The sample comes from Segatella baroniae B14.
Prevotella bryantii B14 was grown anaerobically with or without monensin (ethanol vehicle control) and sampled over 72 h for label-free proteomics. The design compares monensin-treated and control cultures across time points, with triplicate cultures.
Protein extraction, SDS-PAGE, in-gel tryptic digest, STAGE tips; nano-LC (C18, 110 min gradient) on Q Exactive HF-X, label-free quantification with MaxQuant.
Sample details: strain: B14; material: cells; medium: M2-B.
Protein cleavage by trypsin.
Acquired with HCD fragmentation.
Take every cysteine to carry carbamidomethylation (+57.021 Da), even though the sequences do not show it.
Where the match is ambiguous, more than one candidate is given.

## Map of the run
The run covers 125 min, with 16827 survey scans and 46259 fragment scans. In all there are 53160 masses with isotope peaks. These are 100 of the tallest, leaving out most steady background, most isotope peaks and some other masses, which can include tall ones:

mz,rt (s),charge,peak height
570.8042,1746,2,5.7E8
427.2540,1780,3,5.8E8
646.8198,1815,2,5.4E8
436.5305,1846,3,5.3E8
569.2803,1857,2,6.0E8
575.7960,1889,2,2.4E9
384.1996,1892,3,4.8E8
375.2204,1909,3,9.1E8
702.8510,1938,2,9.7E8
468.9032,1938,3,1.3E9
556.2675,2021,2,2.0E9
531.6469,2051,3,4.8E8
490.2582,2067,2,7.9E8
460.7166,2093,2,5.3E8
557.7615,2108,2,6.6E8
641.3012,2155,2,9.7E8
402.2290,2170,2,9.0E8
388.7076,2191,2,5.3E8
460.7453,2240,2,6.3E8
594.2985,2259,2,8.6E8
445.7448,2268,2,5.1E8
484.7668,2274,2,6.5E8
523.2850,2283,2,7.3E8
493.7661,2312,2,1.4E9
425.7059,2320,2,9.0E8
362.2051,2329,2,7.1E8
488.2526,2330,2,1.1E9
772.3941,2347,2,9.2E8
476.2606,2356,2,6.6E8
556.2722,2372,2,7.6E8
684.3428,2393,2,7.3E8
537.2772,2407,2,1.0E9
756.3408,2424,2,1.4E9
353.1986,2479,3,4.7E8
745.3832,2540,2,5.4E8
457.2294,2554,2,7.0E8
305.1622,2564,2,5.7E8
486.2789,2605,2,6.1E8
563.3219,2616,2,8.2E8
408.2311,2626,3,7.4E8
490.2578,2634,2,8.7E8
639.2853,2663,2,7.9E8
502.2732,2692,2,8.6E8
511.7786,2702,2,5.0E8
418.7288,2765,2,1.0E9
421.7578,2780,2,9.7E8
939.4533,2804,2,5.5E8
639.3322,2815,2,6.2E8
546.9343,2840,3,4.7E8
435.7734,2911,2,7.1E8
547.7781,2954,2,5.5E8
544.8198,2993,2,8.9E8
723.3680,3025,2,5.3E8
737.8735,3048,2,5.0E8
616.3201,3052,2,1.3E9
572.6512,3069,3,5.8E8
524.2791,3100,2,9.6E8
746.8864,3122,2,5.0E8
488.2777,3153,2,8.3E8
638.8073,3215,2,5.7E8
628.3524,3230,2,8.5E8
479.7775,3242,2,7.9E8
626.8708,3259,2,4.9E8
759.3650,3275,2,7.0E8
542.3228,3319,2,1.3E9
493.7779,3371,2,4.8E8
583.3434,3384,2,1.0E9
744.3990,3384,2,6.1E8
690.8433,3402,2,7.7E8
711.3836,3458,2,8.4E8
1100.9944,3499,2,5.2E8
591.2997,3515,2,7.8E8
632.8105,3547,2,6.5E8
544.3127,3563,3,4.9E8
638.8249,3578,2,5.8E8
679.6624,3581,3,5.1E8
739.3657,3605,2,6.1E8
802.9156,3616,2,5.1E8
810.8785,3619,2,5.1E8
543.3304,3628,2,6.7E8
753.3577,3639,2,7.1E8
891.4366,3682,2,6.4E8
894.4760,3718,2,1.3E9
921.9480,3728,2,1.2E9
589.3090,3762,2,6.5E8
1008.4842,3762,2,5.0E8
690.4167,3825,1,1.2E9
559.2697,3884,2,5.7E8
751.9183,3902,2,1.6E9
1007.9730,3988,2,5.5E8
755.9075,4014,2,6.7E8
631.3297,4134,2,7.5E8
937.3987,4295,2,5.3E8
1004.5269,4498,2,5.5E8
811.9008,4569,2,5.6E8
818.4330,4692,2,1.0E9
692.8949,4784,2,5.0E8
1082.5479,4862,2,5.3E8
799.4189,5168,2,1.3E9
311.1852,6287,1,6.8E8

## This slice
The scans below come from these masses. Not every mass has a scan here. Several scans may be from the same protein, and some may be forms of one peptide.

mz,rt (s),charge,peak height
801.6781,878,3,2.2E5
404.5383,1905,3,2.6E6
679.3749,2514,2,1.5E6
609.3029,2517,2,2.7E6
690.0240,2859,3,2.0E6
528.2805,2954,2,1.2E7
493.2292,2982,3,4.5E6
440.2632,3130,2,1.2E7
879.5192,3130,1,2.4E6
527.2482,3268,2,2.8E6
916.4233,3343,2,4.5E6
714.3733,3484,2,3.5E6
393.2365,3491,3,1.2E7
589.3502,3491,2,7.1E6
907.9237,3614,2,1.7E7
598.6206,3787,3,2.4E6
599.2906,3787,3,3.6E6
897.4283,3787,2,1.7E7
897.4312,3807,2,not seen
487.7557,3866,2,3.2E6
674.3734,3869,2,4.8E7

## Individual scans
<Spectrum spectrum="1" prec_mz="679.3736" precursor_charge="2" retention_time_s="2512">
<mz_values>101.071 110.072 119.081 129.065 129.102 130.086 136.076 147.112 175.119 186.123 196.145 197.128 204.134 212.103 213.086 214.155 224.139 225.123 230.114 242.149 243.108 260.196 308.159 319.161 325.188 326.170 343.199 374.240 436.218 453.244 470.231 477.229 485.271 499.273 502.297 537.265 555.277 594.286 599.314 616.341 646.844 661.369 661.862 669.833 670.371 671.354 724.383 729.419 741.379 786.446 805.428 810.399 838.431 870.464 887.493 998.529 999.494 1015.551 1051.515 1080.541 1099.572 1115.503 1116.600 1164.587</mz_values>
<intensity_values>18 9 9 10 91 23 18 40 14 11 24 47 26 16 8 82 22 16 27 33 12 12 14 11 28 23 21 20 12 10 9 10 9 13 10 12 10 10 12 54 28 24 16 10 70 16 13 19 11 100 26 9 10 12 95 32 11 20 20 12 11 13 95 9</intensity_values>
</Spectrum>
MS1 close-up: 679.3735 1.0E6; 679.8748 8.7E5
Fragment ions:
101.071: a1
129.102: y1-H2O
130.086: y1-NH3
147.112: y1
212.103: internal TQ-H2O
214.155: a2
224.139: b2-H2O
225.123: b2-NH3
230.114: internal TQ
242.149: b2
243.108: internal NQ
260.196: y2
325.188: b3-H2O
326.170: b3-NH3
343.199: b3
374.240: y3
453.244: b4-H2O
485.271: y4-NH3
499.273: y9-H2O++
502.297: y4
555.277: b5-NH3
599.314: y5-NH3
616.341: y5
670.371: prec-H2O++
729.419: y6
786.446: y7
870.464: y8-NH3
887.493: y8
998.529: y9-NH3
1015.551: y9
1080.541: b10-H2O
1099.572: y10-NH3
1116.600: y10
Proposed peptide: QLTQTGINQNIK
Estimated confidence: 99%
Next best: n/a
Protein: Transcriptional regulator MraZ (mraZ, D8DU91, Segatella baroniae)

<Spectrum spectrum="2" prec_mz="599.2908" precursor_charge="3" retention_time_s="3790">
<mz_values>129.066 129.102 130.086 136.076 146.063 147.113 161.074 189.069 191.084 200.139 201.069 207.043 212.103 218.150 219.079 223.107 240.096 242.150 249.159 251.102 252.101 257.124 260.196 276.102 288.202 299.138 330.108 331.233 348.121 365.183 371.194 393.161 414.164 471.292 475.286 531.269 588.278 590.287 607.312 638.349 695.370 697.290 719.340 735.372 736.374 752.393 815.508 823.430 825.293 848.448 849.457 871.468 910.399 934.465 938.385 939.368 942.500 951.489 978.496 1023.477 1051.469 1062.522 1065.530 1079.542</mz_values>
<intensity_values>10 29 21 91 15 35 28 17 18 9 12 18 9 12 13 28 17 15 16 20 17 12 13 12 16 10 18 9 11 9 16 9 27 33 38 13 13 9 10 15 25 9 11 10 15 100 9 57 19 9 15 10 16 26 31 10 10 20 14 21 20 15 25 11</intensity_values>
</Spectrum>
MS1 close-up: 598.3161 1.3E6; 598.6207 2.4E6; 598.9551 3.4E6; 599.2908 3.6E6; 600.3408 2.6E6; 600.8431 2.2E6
Fragment ions:
129.066: internal AG
129.102: y1-H2O
130.086: y1-NH3
136.076: immonium Y
147.113: y1
161.074: a2
189.069: b2
191.084: internal MS-CO
200.139: y2-H2O
201.069: internal MS-H2O
218.150: y2
219.079: internal MS
223.107: internal SY-CO
242.150: internal IQ
251.102: internal SY
257.124: internal QQ
276.102: b3
331.233: y3
414.164: internal SYY
475.286: y5
531.269: y11-H2O++
638.349: y6
695.370: y7
735.372: y8-NH3
736.374: y8-NH3 M+1
752.393: y8
823.430: y9
934.465: y10-NH3
951.489: y10
1062.522: y11-NH3
1079.542: y11
Proposed peptide: GMSYYIQQAGGYGSLAK picked at isotope +2
Estimated confidence: 99%
Next best: n/a
Protein: Putative polysaccharide biosynthesis protein (PBR_2418, D8DUL9, Segatella baroniae)

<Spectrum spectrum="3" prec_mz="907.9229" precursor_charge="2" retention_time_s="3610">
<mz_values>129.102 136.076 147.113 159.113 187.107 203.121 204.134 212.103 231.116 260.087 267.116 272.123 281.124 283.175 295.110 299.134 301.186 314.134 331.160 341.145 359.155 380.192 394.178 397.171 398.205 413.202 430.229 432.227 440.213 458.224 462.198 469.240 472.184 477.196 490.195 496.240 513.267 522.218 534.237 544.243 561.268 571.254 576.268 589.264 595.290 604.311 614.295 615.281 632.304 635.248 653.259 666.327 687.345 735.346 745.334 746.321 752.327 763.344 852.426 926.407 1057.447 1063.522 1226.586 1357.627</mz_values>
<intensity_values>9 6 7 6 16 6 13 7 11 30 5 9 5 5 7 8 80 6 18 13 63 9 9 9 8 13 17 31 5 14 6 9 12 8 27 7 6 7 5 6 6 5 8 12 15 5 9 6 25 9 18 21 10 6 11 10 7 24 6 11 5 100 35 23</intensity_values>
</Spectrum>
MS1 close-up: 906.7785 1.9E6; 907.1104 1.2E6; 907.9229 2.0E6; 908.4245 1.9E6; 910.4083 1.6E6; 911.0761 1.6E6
Fragment ions:
129.102: y1-H2O
136.076: immonium Y
147.113: y1
159.113: a2
187.107: b2
203.121: internal VM-CO
204.134: y2
212.103: internal PN
231.116: internal VM
260.087: internal SGD
267.116: internal MY-CO
272.123: internal GDV
281.124: internal PNS-H2O
283.175: y3-H2O
295.110: internal MY
299.134: internal PNS
301.186: y3
331.160: a4
341.145: b4-H2O
359.155: b4
394.178: internal VMY
398.205: internal PNSV
430.229: a5
432.227: y4
440.213: b5-H2O
458.224: b5
462.198: internal YPNS
469.240: internal PNSVA
561.268: a6
571.254: b6-H2O
589.264: b6
595.290: y5
632.304: internal PNSVAY
666.327: y6
752.327: b7
852.426: y8
1063.522: y10
1226.586: y11
1357.627: y12
Proposed peptide: VSGDVMYPNSVAYMPGK
Estimated confidence: 99%
Next best: n/a
Protein: Putative polysaccharide biosynthesis protein (PBR_2418, D8DUL9, Segatella baroniae)

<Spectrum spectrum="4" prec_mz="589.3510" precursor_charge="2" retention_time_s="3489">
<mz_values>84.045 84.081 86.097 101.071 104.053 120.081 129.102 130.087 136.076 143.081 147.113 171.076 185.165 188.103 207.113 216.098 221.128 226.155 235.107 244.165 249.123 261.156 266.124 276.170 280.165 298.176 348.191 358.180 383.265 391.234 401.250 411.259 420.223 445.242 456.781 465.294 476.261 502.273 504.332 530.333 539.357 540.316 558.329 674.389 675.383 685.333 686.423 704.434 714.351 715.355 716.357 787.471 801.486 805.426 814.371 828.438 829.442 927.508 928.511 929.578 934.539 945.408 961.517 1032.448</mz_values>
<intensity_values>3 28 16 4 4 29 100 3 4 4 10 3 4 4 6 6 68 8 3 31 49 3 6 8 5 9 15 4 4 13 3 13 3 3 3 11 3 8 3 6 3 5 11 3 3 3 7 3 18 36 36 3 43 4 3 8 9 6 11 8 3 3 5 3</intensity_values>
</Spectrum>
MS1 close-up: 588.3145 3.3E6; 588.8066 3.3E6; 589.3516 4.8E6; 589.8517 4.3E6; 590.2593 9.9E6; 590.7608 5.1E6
Fragment ions:
84.081: immonium K-NH3
86.097: immonium L/I
120.081: immonium F
129.102: y1-H2O
130.087: y1-NH3
147.113: y1
221.128: a2
226.155: y2-H2O
244.165: y2
249.123: b2
276.170: internal FK
280.165: internal PTV-H2O
298.176: internal PTV
391.234: y3
401.250: y7++
411.259: internal PTVI
456.781: y8-NH3++
465.294: y8++
558.329: internal PTVIF
674.389: b6
686.423: y6-H2O
704.434: y6
787.471: b7
801.486: y7
929.578: y8
934.539: b8
Proposed peptide: TFKPTVIFPK
Estimated confidence: 99%
Next best: n/a
Protein: Aspartate 1-decarboxylase (panD, D8DWA7, Segatella baroniae)
Another precursor seems to contribute: FSMEYNFNK, 2+, precursor 590.26. Ions: b2 235.107, y2 261.156, y5 685.333, y6 814.371, y7 945.408, y8 1032.448

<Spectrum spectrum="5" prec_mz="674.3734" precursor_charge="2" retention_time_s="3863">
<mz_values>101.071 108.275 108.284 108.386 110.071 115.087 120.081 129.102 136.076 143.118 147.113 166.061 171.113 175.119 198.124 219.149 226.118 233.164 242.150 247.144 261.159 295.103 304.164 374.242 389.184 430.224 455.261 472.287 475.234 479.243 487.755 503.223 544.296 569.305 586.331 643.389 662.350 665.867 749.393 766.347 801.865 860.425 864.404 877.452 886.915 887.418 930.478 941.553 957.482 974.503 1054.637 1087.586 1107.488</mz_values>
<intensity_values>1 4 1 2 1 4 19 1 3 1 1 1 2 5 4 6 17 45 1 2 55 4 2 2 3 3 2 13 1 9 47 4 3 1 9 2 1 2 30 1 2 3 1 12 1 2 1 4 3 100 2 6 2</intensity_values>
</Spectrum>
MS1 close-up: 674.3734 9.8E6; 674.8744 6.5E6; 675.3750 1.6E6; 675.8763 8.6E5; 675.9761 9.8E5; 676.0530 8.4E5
Fragment ions:
101.071: immonium Q
120.081: immonium F
136.076: immonium Y
175.119: y1
198.124: internal PQ-CO
226.118: internal PQ
233.164: a2
261.159: b2
374.242: b3
389.184: internal PQY
430.224: y7-H2O++
455.261: y4-NH3
472.287: y4
479.243: y8-NH3++
487.755: y8++
503.223: internal PQYN
544.296: y9++
569.305: y5-NH3
586.331: y5
749.393: y6
860.425: y7-NH3
877.452: y7
957.482: y8-NH3
974.503: y8
1087.586: y9
Proposed peptide: LFIPQYNPTVR
Estimated confidence: 99%
Next best: n/a
Protein: Putative polysaccharide biosynthesis protein (PBR_2418, D8DUL9, Segatella baroniae)

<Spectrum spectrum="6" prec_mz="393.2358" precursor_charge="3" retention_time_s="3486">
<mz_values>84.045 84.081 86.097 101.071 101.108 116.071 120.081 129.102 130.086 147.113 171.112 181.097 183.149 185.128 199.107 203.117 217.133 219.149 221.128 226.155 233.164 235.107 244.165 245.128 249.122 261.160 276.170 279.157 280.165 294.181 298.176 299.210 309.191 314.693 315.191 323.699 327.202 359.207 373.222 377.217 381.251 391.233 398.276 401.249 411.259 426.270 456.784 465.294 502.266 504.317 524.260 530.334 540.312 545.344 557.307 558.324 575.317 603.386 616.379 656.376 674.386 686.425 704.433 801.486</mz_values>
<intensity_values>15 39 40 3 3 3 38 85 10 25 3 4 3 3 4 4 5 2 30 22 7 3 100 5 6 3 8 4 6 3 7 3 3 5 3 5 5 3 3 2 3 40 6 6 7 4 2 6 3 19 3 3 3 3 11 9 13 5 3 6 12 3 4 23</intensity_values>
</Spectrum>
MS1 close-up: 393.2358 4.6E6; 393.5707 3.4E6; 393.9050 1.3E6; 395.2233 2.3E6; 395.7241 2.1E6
Same neutral mass as scan 4, in a different charge state and at about the same time. The peaks in common include that scan's b6, y1, y2, y3, y6, y7, y7++ and y8++.
Fragment ions:
84.081: immonium K-NH3
86.097: immonium L/I
101.108: immonium K
120.081: immonium F
129.102: y1-H2O
130.086: y1-NH3
147.113: y1
171.112: internal PT-CO
181.097: internal PT-H2O
199.107: internal PT
217.133: internal FP-CO
221.128: a2
226.155: y2-H2O
233.164: internal IF-CO
244.165: y2
245.128: internal FP
249.122: b2
261.160: internal IF
276.170: internal FK
279.157: b5-H2O++
280.165: internal PTV-H2O
298.176: internal PTV
309.191: internal KPT-H2O
327.202: internal KPT
359.207: b3-H2O
373.222: y3-H2O
377.217: b3
391.233: y3
401.249: y7++
411.259: internal PTVI
426.270: internal KPTV
456.784: y8-NH3++
465.294: y8++
504.317: y4
557.307: b5-H2O
558.324: internal PTVIF
575.317: b5
603.386: y5
656.376: b6-H2O
674.386: b6
686.425: y6-H2O
704.433: y6
801.486: y7
Proposed peptide: TFKPTVIFPK
Estimated confidence: 99%
Next best: n/a
Protein: Aspartate 1-decarboxylase (panD, D8DWA7, Segatella baroniae)

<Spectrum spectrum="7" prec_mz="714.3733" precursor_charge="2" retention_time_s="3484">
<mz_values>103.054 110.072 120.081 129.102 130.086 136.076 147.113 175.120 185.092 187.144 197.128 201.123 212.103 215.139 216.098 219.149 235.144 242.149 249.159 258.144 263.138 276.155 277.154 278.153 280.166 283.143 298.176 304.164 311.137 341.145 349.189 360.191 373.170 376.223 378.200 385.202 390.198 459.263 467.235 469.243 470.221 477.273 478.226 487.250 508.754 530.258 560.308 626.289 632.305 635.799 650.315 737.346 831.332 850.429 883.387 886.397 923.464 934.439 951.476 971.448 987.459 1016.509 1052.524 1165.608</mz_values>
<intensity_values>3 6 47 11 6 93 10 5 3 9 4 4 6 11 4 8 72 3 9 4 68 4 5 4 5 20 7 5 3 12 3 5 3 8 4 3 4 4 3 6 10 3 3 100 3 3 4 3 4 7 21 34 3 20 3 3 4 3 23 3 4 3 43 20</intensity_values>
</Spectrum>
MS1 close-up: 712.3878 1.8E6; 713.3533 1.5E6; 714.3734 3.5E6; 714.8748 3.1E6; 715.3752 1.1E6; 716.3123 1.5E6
Fragment ions:
129.102: y1-H2O
130.086: y1-NH3
136.076: immonium Y
147.113: y1
187.144: internal IT-CO
197.128: internal IT-H2O
201.123: internal LS
212.103: internal PN
215.139: internal IT
235.144: a2
249.159: internal YI-CO
258.144: y2-H2O
263.138: b2
276.155: y2
277.154: internal YI
341.145: internal PNE
360.191: internal YIT-H2O
373.170: y3-NH3
376.223: b3
378.200: internal YIT
390.198: y3
459.263: b4-H2O
467.235: y8-H2O++
469.243: y4-H2O
470.221: y4-NH3
477.273: b4
487.250: y4
560.308: b5-H2O
632.305: y5-H2O
650.315: y5
737.346: y6
850.429: y7
951.476: y8
1052.524: y9
1165.608: y10
Proposed peptide: VYITTLSYPNEK
Estimated confidence: 99%
Next best: n/a
Protein: Cation efflux system protein CzcB (PBR_0132, D8DXU7, Segatella baroniae)

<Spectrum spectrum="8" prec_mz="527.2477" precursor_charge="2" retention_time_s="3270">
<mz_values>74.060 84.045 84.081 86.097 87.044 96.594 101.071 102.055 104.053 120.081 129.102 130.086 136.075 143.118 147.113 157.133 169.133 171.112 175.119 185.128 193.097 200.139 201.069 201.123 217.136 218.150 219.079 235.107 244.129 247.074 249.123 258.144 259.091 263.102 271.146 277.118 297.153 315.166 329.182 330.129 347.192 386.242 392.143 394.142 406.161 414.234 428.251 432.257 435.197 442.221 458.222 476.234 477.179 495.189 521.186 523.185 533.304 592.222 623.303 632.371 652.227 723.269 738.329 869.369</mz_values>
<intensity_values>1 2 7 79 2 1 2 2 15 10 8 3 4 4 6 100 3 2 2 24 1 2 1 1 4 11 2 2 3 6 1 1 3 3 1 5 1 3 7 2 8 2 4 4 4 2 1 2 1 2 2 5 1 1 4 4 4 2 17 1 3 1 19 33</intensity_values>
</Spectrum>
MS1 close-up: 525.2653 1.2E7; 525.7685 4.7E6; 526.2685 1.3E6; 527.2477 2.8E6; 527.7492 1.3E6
Fragment ions:
84.045: immonium E-H2O
84.081: immonium K-NH3
86.097: immonium L/I
102.055: immonium E
104.053: immonium M
120.081: immonium F
129.102: y1-H2O
130.086: y1-NH3
147.113: y1
157.133: a2
185.128: b2
200.139: y2-H2O
201.123: y2-NH3
218.150: y2
219.079: internal MD-CO
235.107: internal DF-CO
247.074: internal MD
249.123: internal FE-CO
259.091: internal EE
263.102: internal DF
277.118: internal FE
329.182: y3-H2O
330.129: internal EEA
347.192: y3
392.143: internal DFE
394.142: internal MDF
406.161: internal FEE
458.222: y4-H2O
476.234: y4
521.186: internal DFEE
523.185: internal MDFE
623.303: y5
738.329: y6
869.369: y7
Proposed peptide: AIMDFEEAK
Estimated confidence: 99%
Next best: n/a
Protein: Aspartate 1-decarboxylase (panD, D8DWA7, Segatella baroniae)

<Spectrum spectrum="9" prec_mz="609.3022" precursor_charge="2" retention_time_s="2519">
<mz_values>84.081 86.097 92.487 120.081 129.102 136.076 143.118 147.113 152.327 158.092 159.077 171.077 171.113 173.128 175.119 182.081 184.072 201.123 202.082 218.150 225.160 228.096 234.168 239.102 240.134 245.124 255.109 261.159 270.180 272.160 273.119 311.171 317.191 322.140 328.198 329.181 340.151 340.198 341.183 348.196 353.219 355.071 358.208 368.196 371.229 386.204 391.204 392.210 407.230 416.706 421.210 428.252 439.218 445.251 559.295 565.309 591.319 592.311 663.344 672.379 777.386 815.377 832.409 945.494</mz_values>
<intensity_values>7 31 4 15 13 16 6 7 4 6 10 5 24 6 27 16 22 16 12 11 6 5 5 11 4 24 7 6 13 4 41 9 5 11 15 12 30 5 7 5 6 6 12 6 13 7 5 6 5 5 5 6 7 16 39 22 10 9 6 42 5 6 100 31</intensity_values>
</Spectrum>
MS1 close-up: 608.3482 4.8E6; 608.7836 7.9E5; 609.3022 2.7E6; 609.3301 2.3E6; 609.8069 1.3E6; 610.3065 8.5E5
Fragment ions:
86.097: immonium L/I
158.092: y1-NH3
175.119: y1
184.072: b3-H2O
202.082: b3
245.124: a4
255.109: b4-H2O
273.119: b4
317.191: y3
329.181: internal SGAI
358.208: a5
368.196: b5-H2O
386.204: b5
416.706: y8++
445.251: y5
559.295: y6
672.379: y7
815.377: y8-NH3
832.409: y8
945.494: y9
Proposed peptide: GSGAICLNGAAAR
Estimated confidence: 90%
Next best: n/a
Protein: Aspartate 1-decarboxylase (panD, D8DWA7, Segatella baroniae)

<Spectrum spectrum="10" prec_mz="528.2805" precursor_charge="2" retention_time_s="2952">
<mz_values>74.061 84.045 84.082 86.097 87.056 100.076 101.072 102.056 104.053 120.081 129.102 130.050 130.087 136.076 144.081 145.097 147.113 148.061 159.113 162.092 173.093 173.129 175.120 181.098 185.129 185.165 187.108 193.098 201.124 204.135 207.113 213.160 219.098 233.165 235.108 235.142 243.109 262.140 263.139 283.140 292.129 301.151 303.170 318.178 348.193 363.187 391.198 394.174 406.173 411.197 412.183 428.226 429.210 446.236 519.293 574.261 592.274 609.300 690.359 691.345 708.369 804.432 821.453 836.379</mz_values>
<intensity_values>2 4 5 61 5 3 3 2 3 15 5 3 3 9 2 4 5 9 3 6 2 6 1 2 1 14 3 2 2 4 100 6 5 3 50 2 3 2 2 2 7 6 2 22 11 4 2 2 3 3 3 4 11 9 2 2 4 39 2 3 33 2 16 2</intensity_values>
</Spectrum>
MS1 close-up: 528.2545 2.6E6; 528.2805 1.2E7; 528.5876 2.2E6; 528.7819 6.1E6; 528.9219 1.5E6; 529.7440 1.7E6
Fragment ions:
84.045: immonium Q-NH3
84.082: immonium K-NH3
86.097: immonium L/I
87.056: immonium N
101.072: immonium Q
120.081: immonium F
129.102: y1-H2O
130.087: y1-NH3
136.076: immonium Y
147.113: y1
185.165: internal IV-CO
187.108: y2-NH3
204.135: y2
207.113: a2
213.160: internal IV
235.108: b2
243.109: internal QN
263.139: internal VY
292.129: internal YQ
301.151: y3-NH3
318.178: y3
348.193: b3
391.198: internal VYQ
406.173: internal YQN
428.226: y4-H2O
429.210: y4-NH3
446.236: y4
592.274: y5-NH3
609.300: y5
691.345: y6-NH3
708.369: y6
804.432: y7-NH3
821.453: y7
Proposed peptide: SFIVYQNGK
Estimated confidence: 99%
Next best: n/a
Protein: Putative polysaccharide biosynthesis protein (PBR_2418, D8DUL9, Segatella baroniae)

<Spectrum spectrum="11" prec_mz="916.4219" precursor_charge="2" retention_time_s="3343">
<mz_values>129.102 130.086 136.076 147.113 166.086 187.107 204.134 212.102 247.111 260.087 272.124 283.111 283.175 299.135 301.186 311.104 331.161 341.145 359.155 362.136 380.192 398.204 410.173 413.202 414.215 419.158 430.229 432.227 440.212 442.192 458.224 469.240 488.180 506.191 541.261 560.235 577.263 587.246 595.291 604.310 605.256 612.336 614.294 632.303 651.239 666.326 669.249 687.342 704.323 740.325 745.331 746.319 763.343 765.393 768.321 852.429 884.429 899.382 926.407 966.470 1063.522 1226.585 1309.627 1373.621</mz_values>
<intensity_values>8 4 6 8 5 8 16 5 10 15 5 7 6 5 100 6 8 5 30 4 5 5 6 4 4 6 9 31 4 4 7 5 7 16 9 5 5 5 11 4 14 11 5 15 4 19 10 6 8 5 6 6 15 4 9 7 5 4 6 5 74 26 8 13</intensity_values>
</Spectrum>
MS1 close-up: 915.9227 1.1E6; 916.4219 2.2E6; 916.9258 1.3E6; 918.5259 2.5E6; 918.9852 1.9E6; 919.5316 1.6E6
Fragment ions:
129.102: y1-H2O
130.086: y1-NH3
136.076: immonium Y
147.113: y1
187.107: b2
204.134: y2
212.102: internal PN
247.111: internal VM[Oxidation]
260.087: internal SGD
272.124: internal GDV
283.111: internal M[Oxidation]Y-CO
283.175: y3-H2O
299.135: internal PNS
301.186: y3
311.104: internal M[Oxidation]Y
331.161: a4
341.145: b4-H2O
359.155: b4
362.136: internal DVM[Oxidation]
398.204: internal PNSV
410.173: internal VM[Oxidation]Y
414.215: y4-H2O
419.158: internal GDVM[Oxidation]
430.229: a5
432.227: y4
440.212: b5-H2O
458.224: b5
469.240: internal PNSVA
541.261: b6-CH4SO
577.263: a6
587.246: b6-H2O
595.291: y5
605.256: b6
632.303: internal PNSVAY
666.326: y6
704.323: b7-CH4SO
740.325: a7
765.393: y7
768.321: b7
852.429: y8
966.470: y9
1063.522: y10
1226.585: y11
1309.627: y12-CH4SO
1373.621: y12
Proposed peptide: VSGDVM[Oxidation]YPNSVAYMPGK picked at isotope +1
Estimated confidence: 99%
Next best: n/a
Protein: Putative polysaccharide biosynthesis protein (PBR_2418, D8DUL9, Segatella baroniae)

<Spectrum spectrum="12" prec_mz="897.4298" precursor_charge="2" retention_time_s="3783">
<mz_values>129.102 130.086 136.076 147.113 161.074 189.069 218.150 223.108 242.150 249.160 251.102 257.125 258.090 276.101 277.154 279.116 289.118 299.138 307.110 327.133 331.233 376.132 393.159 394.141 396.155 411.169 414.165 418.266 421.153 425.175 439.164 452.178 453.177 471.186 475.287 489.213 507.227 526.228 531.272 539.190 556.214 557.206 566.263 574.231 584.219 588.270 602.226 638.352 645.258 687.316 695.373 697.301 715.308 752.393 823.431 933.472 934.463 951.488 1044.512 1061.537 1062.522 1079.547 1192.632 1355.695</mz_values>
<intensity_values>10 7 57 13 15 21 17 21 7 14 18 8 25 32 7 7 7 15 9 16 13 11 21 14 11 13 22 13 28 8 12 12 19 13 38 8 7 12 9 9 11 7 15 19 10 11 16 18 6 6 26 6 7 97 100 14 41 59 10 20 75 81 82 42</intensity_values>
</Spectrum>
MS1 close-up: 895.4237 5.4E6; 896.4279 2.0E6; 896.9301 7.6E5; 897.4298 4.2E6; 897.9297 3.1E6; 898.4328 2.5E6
Fragment ions:
129.102: y1-H2O
130.086: y1-NH3
136.076: immonium Y
147.113: y1
161.074: a2
189.069: b2
218.150: y2
223.108: internal SY-CO
242.150: internal IQ
249.160: internal YI-CO
251.102: internal SY
257.125: internal QQ
258.090: b3-H2O
276.101: b3
277.154: internal YI
299.138: internal YY-CO
327.133: internal YY
331.233: y3
396.155: internal SYY-H2O
411.169: a4
414.165: internal SYY
418.266: y4
421.153: b4-H2O
439.164: b4
475.287: y5
531.272: y11-H2O++
574.231: a5
584.219: b5-H2O
602.226: b5
638.352: y6
687.316: a6
695.373: y7
697.301: b6-H2O
715.308: b6
752.393: y8
823.431: y9
933.472: y10-H2O
934.463: y10-NH3
951.488: y10
1061.537: y11-H2O
1062.522: y11-NH3
1079.547: y11
1192.632: y12
1355.695: y13
Proposed peptide: GMSYYIQQAGGYGSLAK
Estimated confidence: 99%
Next best: n/a
Protein: Putative polysaccharide biosynthesis protein (PBR_2418, D8DUL9, Segatella baroniae)

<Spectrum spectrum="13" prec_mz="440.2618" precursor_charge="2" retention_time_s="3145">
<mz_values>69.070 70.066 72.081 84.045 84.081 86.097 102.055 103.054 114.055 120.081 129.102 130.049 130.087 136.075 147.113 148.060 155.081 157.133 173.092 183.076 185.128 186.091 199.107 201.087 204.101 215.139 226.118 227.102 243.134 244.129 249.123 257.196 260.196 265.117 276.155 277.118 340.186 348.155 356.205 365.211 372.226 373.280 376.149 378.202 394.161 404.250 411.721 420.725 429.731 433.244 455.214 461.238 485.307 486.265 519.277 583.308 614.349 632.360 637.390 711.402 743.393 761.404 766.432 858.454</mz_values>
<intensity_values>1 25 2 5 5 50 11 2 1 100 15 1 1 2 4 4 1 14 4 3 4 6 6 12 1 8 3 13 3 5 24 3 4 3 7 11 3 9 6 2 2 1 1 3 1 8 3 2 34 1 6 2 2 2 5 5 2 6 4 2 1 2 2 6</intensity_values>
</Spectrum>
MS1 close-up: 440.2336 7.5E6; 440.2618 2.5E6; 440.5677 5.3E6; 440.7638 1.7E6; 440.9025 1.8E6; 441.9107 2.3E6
Fragment ions:
84.045: immonium E-H2O
84.081: immonium K-NH3
86.097: immonium L/I
102.055: immonium E
129.102: y1-H2O
130.087: y1-NH3
136.075: immonium Y
147.113: y1
215.139: a2
243.134: b2
260.196: y2
373.280: y3
637.390: y5
766.432: y6
Proposed peptide: LETYIIK
Estimated confidence: 99%
Next best: n/a
Protein: Aspartate 1-decarboxylase (panD, D8DWA7, Segatella baroniae)
Another precursor seems to contribute: FEALPEIDKKE, 3+, precursor 440.24. Ions: y1 148.060, y2 276.155, b2 277.118, b3 348.155, y3 404.250, b4 461.238, y4 519.277, y5 632.360, y6 761.404, y7 858.454

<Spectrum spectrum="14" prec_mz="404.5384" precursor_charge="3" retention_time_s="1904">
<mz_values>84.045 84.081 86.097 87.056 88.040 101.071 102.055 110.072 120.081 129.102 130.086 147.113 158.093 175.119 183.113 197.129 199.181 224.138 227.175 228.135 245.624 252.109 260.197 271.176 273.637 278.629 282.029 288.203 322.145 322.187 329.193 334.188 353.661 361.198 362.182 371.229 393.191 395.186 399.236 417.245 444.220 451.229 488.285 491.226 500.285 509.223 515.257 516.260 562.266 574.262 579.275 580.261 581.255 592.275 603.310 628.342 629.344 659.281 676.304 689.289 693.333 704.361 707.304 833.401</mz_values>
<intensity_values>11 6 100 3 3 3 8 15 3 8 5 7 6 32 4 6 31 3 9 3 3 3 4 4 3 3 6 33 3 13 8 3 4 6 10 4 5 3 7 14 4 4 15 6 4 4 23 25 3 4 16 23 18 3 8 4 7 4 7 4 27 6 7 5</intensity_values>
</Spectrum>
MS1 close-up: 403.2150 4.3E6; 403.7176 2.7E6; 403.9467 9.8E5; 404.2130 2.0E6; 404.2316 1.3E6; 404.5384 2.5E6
Fragment ions:
84.045: immonium E-H2O
86.097: immonium L/I
88.040: immonium D
101.071: a1
102.055: immonium E
110.072: immonium H
158.093: y1-NH3
175.119: y1
224.138: b2-H2O
245.624: b4-H2O++
271.176: y2-NH3
288.203: y2
353.661: b6-H2O++
361.198: b3-H2O
362.182: b3-NH3
399.236: y3-H2O
417.245: y3
488.285: y4
491.226: b4-NH3
592.275: b5-NH3
603.310: y5
704.361: y6
707.304: b6-NH3
833.401: y7
Proposed peptide: QLHETDAEIR
Estimated confidence: 99%
Next best: n/a
Protein: Cation efflux system protein CzcB (PBR_0132, D8DXU7, Segatella baroniae)

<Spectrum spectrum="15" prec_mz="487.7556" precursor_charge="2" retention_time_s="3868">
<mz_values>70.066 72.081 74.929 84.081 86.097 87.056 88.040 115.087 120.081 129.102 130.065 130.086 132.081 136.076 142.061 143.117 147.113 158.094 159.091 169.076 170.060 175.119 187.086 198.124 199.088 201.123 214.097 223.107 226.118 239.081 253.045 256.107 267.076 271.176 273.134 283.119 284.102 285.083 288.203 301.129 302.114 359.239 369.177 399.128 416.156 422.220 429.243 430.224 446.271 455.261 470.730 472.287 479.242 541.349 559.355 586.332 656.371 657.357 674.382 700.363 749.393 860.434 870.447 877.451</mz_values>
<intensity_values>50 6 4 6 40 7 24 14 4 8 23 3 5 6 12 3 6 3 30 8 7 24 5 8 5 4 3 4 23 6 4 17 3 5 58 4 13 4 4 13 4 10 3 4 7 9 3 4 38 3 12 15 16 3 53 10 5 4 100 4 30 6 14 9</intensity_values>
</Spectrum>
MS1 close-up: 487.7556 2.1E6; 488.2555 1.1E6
Relative to scan 5, this peptide measures about 373.24 Da lighter. Recurring here: scan 5's y1, y4, y5, y6 and y7.
Fragment ions:
70.066: immonium P
72.081: immonium V
87.056: immonium N
136.076: immonium Y
158.094: y1-NH3
175.119: y1
198.124: a2
226.118: b2
430.224: y7-H2O++
455.261: y4-NH3
472.287: y4
479.242: prec-NH3++
586.332: y5
749.393: y6
877.451: y7
Proposed peptide: PQYNPTVR
Estimated confidence: 99%
Next best: n/a
Protein: Putative polysaccharide biosynthesis protein (PBR_2418, D8DUL9, Segatella baroniae)

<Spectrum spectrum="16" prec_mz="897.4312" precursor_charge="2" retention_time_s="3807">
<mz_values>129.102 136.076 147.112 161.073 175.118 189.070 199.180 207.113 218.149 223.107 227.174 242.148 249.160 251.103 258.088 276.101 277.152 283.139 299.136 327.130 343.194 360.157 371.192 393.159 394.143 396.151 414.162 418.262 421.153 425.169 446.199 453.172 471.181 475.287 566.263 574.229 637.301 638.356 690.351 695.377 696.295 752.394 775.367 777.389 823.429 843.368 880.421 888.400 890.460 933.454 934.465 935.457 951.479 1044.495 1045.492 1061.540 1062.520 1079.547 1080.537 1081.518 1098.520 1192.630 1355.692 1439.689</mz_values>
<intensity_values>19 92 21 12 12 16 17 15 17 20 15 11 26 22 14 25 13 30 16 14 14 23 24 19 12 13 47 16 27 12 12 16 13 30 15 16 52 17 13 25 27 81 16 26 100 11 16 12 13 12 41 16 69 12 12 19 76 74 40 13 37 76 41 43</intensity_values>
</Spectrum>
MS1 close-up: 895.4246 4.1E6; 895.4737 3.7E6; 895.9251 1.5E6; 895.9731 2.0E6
The same precursor as scan 12 and at about the same time. The peaks in common include scan 12's y6, y7, y8, y9, y10, y11, y12 and y13.
Fragment ions:
129.102: y1-H2O
136.076: immonium Y
147.112: y1
161.073: a2
189.070: b2
218.149: y2
223.107: internal SY-CO
242.148: internal IQ
249.160: internal YI-CO
251.103: internal SY
258.088: b3-H2O
276.101: b3
277.152: internal YI
299.136: internal YY-CO
327.130: internal YY
414.162: internal SYY
418.262: y4
421.153: b4-H2O
475.287: y5
638.356: y6
695.377: y7
752.394: y8
823.429: y9
843.368: b7
934.465: y10-NH3
951.479: y10
1061.540: y11-H2O
1062.520: y11-NH3
1079.547: y11
1192.630: y12
1355.692: y13
Proposed peptide: GMSYYIQQAGGYGSLAK
Estimated confidence: 99%
Next best: n/a
Protein: Putative polysaccharide biosynthesis protein (PBR_2418, D8DUL9, Segatella baroniae)

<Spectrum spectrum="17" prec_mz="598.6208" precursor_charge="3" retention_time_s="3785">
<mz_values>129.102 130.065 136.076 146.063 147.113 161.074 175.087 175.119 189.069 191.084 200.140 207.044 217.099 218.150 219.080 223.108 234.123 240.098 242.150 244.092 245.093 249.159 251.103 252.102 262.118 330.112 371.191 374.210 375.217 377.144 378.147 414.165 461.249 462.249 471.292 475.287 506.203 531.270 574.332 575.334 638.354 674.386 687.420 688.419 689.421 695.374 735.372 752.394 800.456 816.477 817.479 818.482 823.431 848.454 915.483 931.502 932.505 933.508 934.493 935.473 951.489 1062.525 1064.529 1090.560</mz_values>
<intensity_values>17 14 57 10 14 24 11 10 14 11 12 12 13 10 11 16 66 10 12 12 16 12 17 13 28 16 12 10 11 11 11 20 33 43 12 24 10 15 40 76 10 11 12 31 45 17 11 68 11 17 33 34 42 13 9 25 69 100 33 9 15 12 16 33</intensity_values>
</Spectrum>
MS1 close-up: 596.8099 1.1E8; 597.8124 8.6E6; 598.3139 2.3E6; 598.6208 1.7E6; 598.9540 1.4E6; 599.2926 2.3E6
Same neutral mass as scan 12, in a different charge state and at about the same time. Shared peaks include scan 12's y1, y2, y5, y6, y7, y8, y9 and y10.
Fragment ions:
129.102: y1-H2O
136.076: immonium Y
147.113: y1
161.074: a2
189.069: b2
200.140: y2-H2O
218.150: y2
414.165: internal SYY
475.287: y5
531.270: y11-H2O++
638.354: y6
695.374: y7
735.372: y8-NH3
752.394: y8
823.431: y9
951.489: y10
1062.525: y11-NH3
Proposed peptide: GMSYYIQQAGGYGSLAK
Estimated confidence: 99%
Next best: n/a
Protein: Putative polysaccharide biosynthesis protein (PBR_2418, D8DUL9, Segatella baroniae)

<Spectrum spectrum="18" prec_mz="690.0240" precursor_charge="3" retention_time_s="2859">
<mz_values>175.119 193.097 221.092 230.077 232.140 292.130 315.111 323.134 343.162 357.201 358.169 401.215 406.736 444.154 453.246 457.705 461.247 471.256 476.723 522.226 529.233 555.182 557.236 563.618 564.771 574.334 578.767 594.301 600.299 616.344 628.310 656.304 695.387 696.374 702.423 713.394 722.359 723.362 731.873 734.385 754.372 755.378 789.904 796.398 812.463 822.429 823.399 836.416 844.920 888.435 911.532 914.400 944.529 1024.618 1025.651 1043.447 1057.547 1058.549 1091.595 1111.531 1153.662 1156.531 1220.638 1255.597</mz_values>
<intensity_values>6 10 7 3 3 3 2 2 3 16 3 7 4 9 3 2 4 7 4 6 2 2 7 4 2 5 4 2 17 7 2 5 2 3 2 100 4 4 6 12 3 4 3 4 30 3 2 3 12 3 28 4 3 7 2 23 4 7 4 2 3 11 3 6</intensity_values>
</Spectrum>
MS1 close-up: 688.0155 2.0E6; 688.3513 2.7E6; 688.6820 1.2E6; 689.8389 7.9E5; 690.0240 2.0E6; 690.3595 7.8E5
Fragment ions:
175.119: y1
230.077: b2
315.111: internal PGC
357.201: y6++
358.169: b3
401.215: y3
406.736: y7++
444.154: internal EPGC
453.246: b4-H2O
457.705: b8++
471.256: b4
522.226: b9++
557.236: internal PGCEI
578.767: b10++
600.299: b5
616.344: y5
628.310: b11++
656.304: internal PGCEIV
695.387: y6-H2O
696.374: y6-NH3
713.394: y6
734.385: y13++
754.372: b7
755.378: b7 M+1
789.904: y14-H2O++
812.463: y7
911.532: y8
914.400: b8
1024.618: y9
1043.447: b9
1153.662: y10
1156.531: b10
1255.597: b11
Proposed peptide: NDKIEPGCEIVVPSKPER picked at isotope +1
Estimated confidence: 99%
Next best: n/a
Protein: Putative polysaccharide biosynthesis protein (PBR_2418, D8DUL9, Segatella baroniae)

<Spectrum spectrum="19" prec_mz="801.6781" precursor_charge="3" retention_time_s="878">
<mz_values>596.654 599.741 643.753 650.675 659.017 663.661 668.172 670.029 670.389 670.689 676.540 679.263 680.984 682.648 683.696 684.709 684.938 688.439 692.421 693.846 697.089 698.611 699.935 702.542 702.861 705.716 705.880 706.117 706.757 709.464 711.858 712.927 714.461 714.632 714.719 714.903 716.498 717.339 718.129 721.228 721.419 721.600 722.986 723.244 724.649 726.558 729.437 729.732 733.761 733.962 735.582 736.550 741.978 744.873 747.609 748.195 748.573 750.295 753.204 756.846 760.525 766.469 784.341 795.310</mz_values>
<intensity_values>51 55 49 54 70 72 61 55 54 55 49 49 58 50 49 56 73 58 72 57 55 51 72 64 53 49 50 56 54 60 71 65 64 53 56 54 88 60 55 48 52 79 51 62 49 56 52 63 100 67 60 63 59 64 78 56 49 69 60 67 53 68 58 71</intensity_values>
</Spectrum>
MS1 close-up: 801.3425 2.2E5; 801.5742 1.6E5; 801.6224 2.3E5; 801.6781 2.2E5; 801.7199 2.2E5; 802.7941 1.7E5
Fragment ions: no assignments
Proposed peptide: unidentified

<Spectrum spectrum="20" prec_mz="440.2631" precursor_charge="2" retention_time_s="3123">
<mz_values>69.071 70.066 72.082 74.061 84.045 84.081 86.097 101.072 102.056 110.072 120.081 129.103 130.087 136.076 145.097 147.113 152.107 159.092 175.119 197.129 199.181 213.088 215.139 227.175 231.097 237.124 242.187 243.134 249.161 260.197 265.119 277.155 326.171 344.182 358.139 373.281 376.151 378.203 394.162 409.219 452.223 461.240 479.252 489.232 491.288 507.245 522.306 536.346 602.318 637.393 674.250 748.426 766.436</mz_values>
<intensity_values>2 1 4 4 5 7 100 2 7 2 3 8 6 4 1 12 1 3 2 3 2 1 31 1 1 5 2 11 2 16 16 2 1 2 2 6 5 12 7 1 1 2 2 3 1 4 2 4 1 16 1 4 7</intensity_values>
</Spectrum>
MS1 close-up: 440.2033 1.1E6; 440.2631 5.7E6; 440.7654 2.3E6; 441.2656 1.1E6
The same precursor as scan 13 and at about the same time. Recurring here: that scan's b2, y1, y2, y3, y5 and y6.
Fragment ions:
74.061: immonium T
84.045: immonium E-H2O
84.081: immonium K-NH3
86.097: immonium L/I
102.056: immonium E
129.103: y1-H2O
130.087: y1-NH3
136.076: immonium Y
147.113: y1
199.181: internal II-CO
213.088: internal ET-H2O
215.139: a2
227.175: internal II
231.097: internal ET
237.124: internal TY-CO
242.187: y2-H2O
243.134: b2
249.161: internal YI-CO
260.197: y2
265.119: internal TY
277.155: internal YI
326.171: b3-H2O
344.182: b3
373.281: y3
376.151: internal ETY-H2O
378.203: internal TYI
394.162: internal ETY
479.252: a4
489.232: b4-H2O
491.288: internal TYII
507.245: b4
536.346: y4
602.318: b5-H2O
637.393: y5
748.426: y6-H2O
766.436: y6
Proposed peptide: LETYIIK
Estimated confidence: 99%
Next best: n/a
Protein: Aspartate 1-decarboxylase (panD, D8DWA7, Segatella baroniae)

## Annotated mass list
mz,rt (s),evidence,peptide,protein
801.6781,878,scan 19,unassigned,-
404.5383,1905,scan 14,QLHETDAEIR,Cation efflux system protein CzcB (D8DXU7)
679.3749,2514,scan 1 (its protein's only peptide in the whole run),QLTQTGINQNIK,mraZ (rests on one peptide)
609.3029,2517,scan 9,GSGAICLNGAAAR,panD
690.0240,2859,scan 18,NDKIEPGCEIVVPSKPER picked at isotope +1,Putative polysaccharide biosynthesis protein (D8DUL9)
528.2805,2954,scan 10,SFIVYQNGK,Putative polysaccharide biosynthesis protein (D8DUL9)
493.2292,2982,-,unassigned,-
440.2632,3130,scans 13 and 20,LETYIIK,panD
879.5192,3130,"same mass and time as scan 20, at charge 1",LETYIIK,panD
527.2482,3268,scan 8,AIMDFEEAK,panD
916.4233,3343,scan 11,VSGDVM[Oxidation]YPNSVAYMPGK picked at isotope +1,Putative polysaccharide biosynthesis protein (D8DUL9)
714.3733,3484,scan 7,VYITTLSYPNEK,Cation efflux system protein CzcB (D8DXU7)
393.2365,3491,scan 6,TFKPTVIFPK,panD
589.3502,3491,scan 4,TFKPTVIFPK,panD
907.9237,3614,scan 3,VSGDVMYPNSVAYMPGK,Putative polysaccharide biosynthesis protein (D8DUL9)
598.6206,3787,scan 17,GMSYYIQQAGGYGSLAK,Putative polysaccharide biosynthesis protein (D8DUL9)
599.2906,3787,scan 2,GMSYYIQQAGGYGSLAK picked at isotope +2,Putative polysaccharide biosynthesis protein (D8DUL9)
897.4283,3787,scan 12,GMSYYIQQAGGYGSLAK,Putative polysaccharide biosynthesis protein (D8DUL9)
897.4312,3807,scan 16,GMSYYIQQAGGYGSLAK,Putative polysaccharide biosynthesis protein (D8DUL9)
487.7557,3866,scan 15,PQYNPTVR,Putative polysaccharide biosynthesis protein (D8DUL9)
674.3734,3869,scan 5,LFIPQYNPTVR,Putative polysaccharide biosynthesis protein (D8DUL9)

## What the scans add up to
- Scans 2, 3, 5, 10, 11, 12, 15, 16, 17 and 18: 6 peptides of Putative polysaccharide biosynthesis protein (PBR_2418, D8DUL9, Segatella baroniae). These scans cover residues 712-756, 760-768 and 773-790 of its 817 residues.
- Scans 4, 6, 8, 9, 13 and 20: 4 peptides of Aspartate 1-decarboxylase (panD, D8DWA7, Segatella baroniae). These scans cover residues 55-61, 65-77 and 91-109 of its 114 residues.
- Scans 7 and 14: 2 peptides of Cation efflux system protein CzcB (PBR_0132, D8DXU7, Segatella baroniae). These scans cover residues 113-122 and 236-247 of its 369 residues.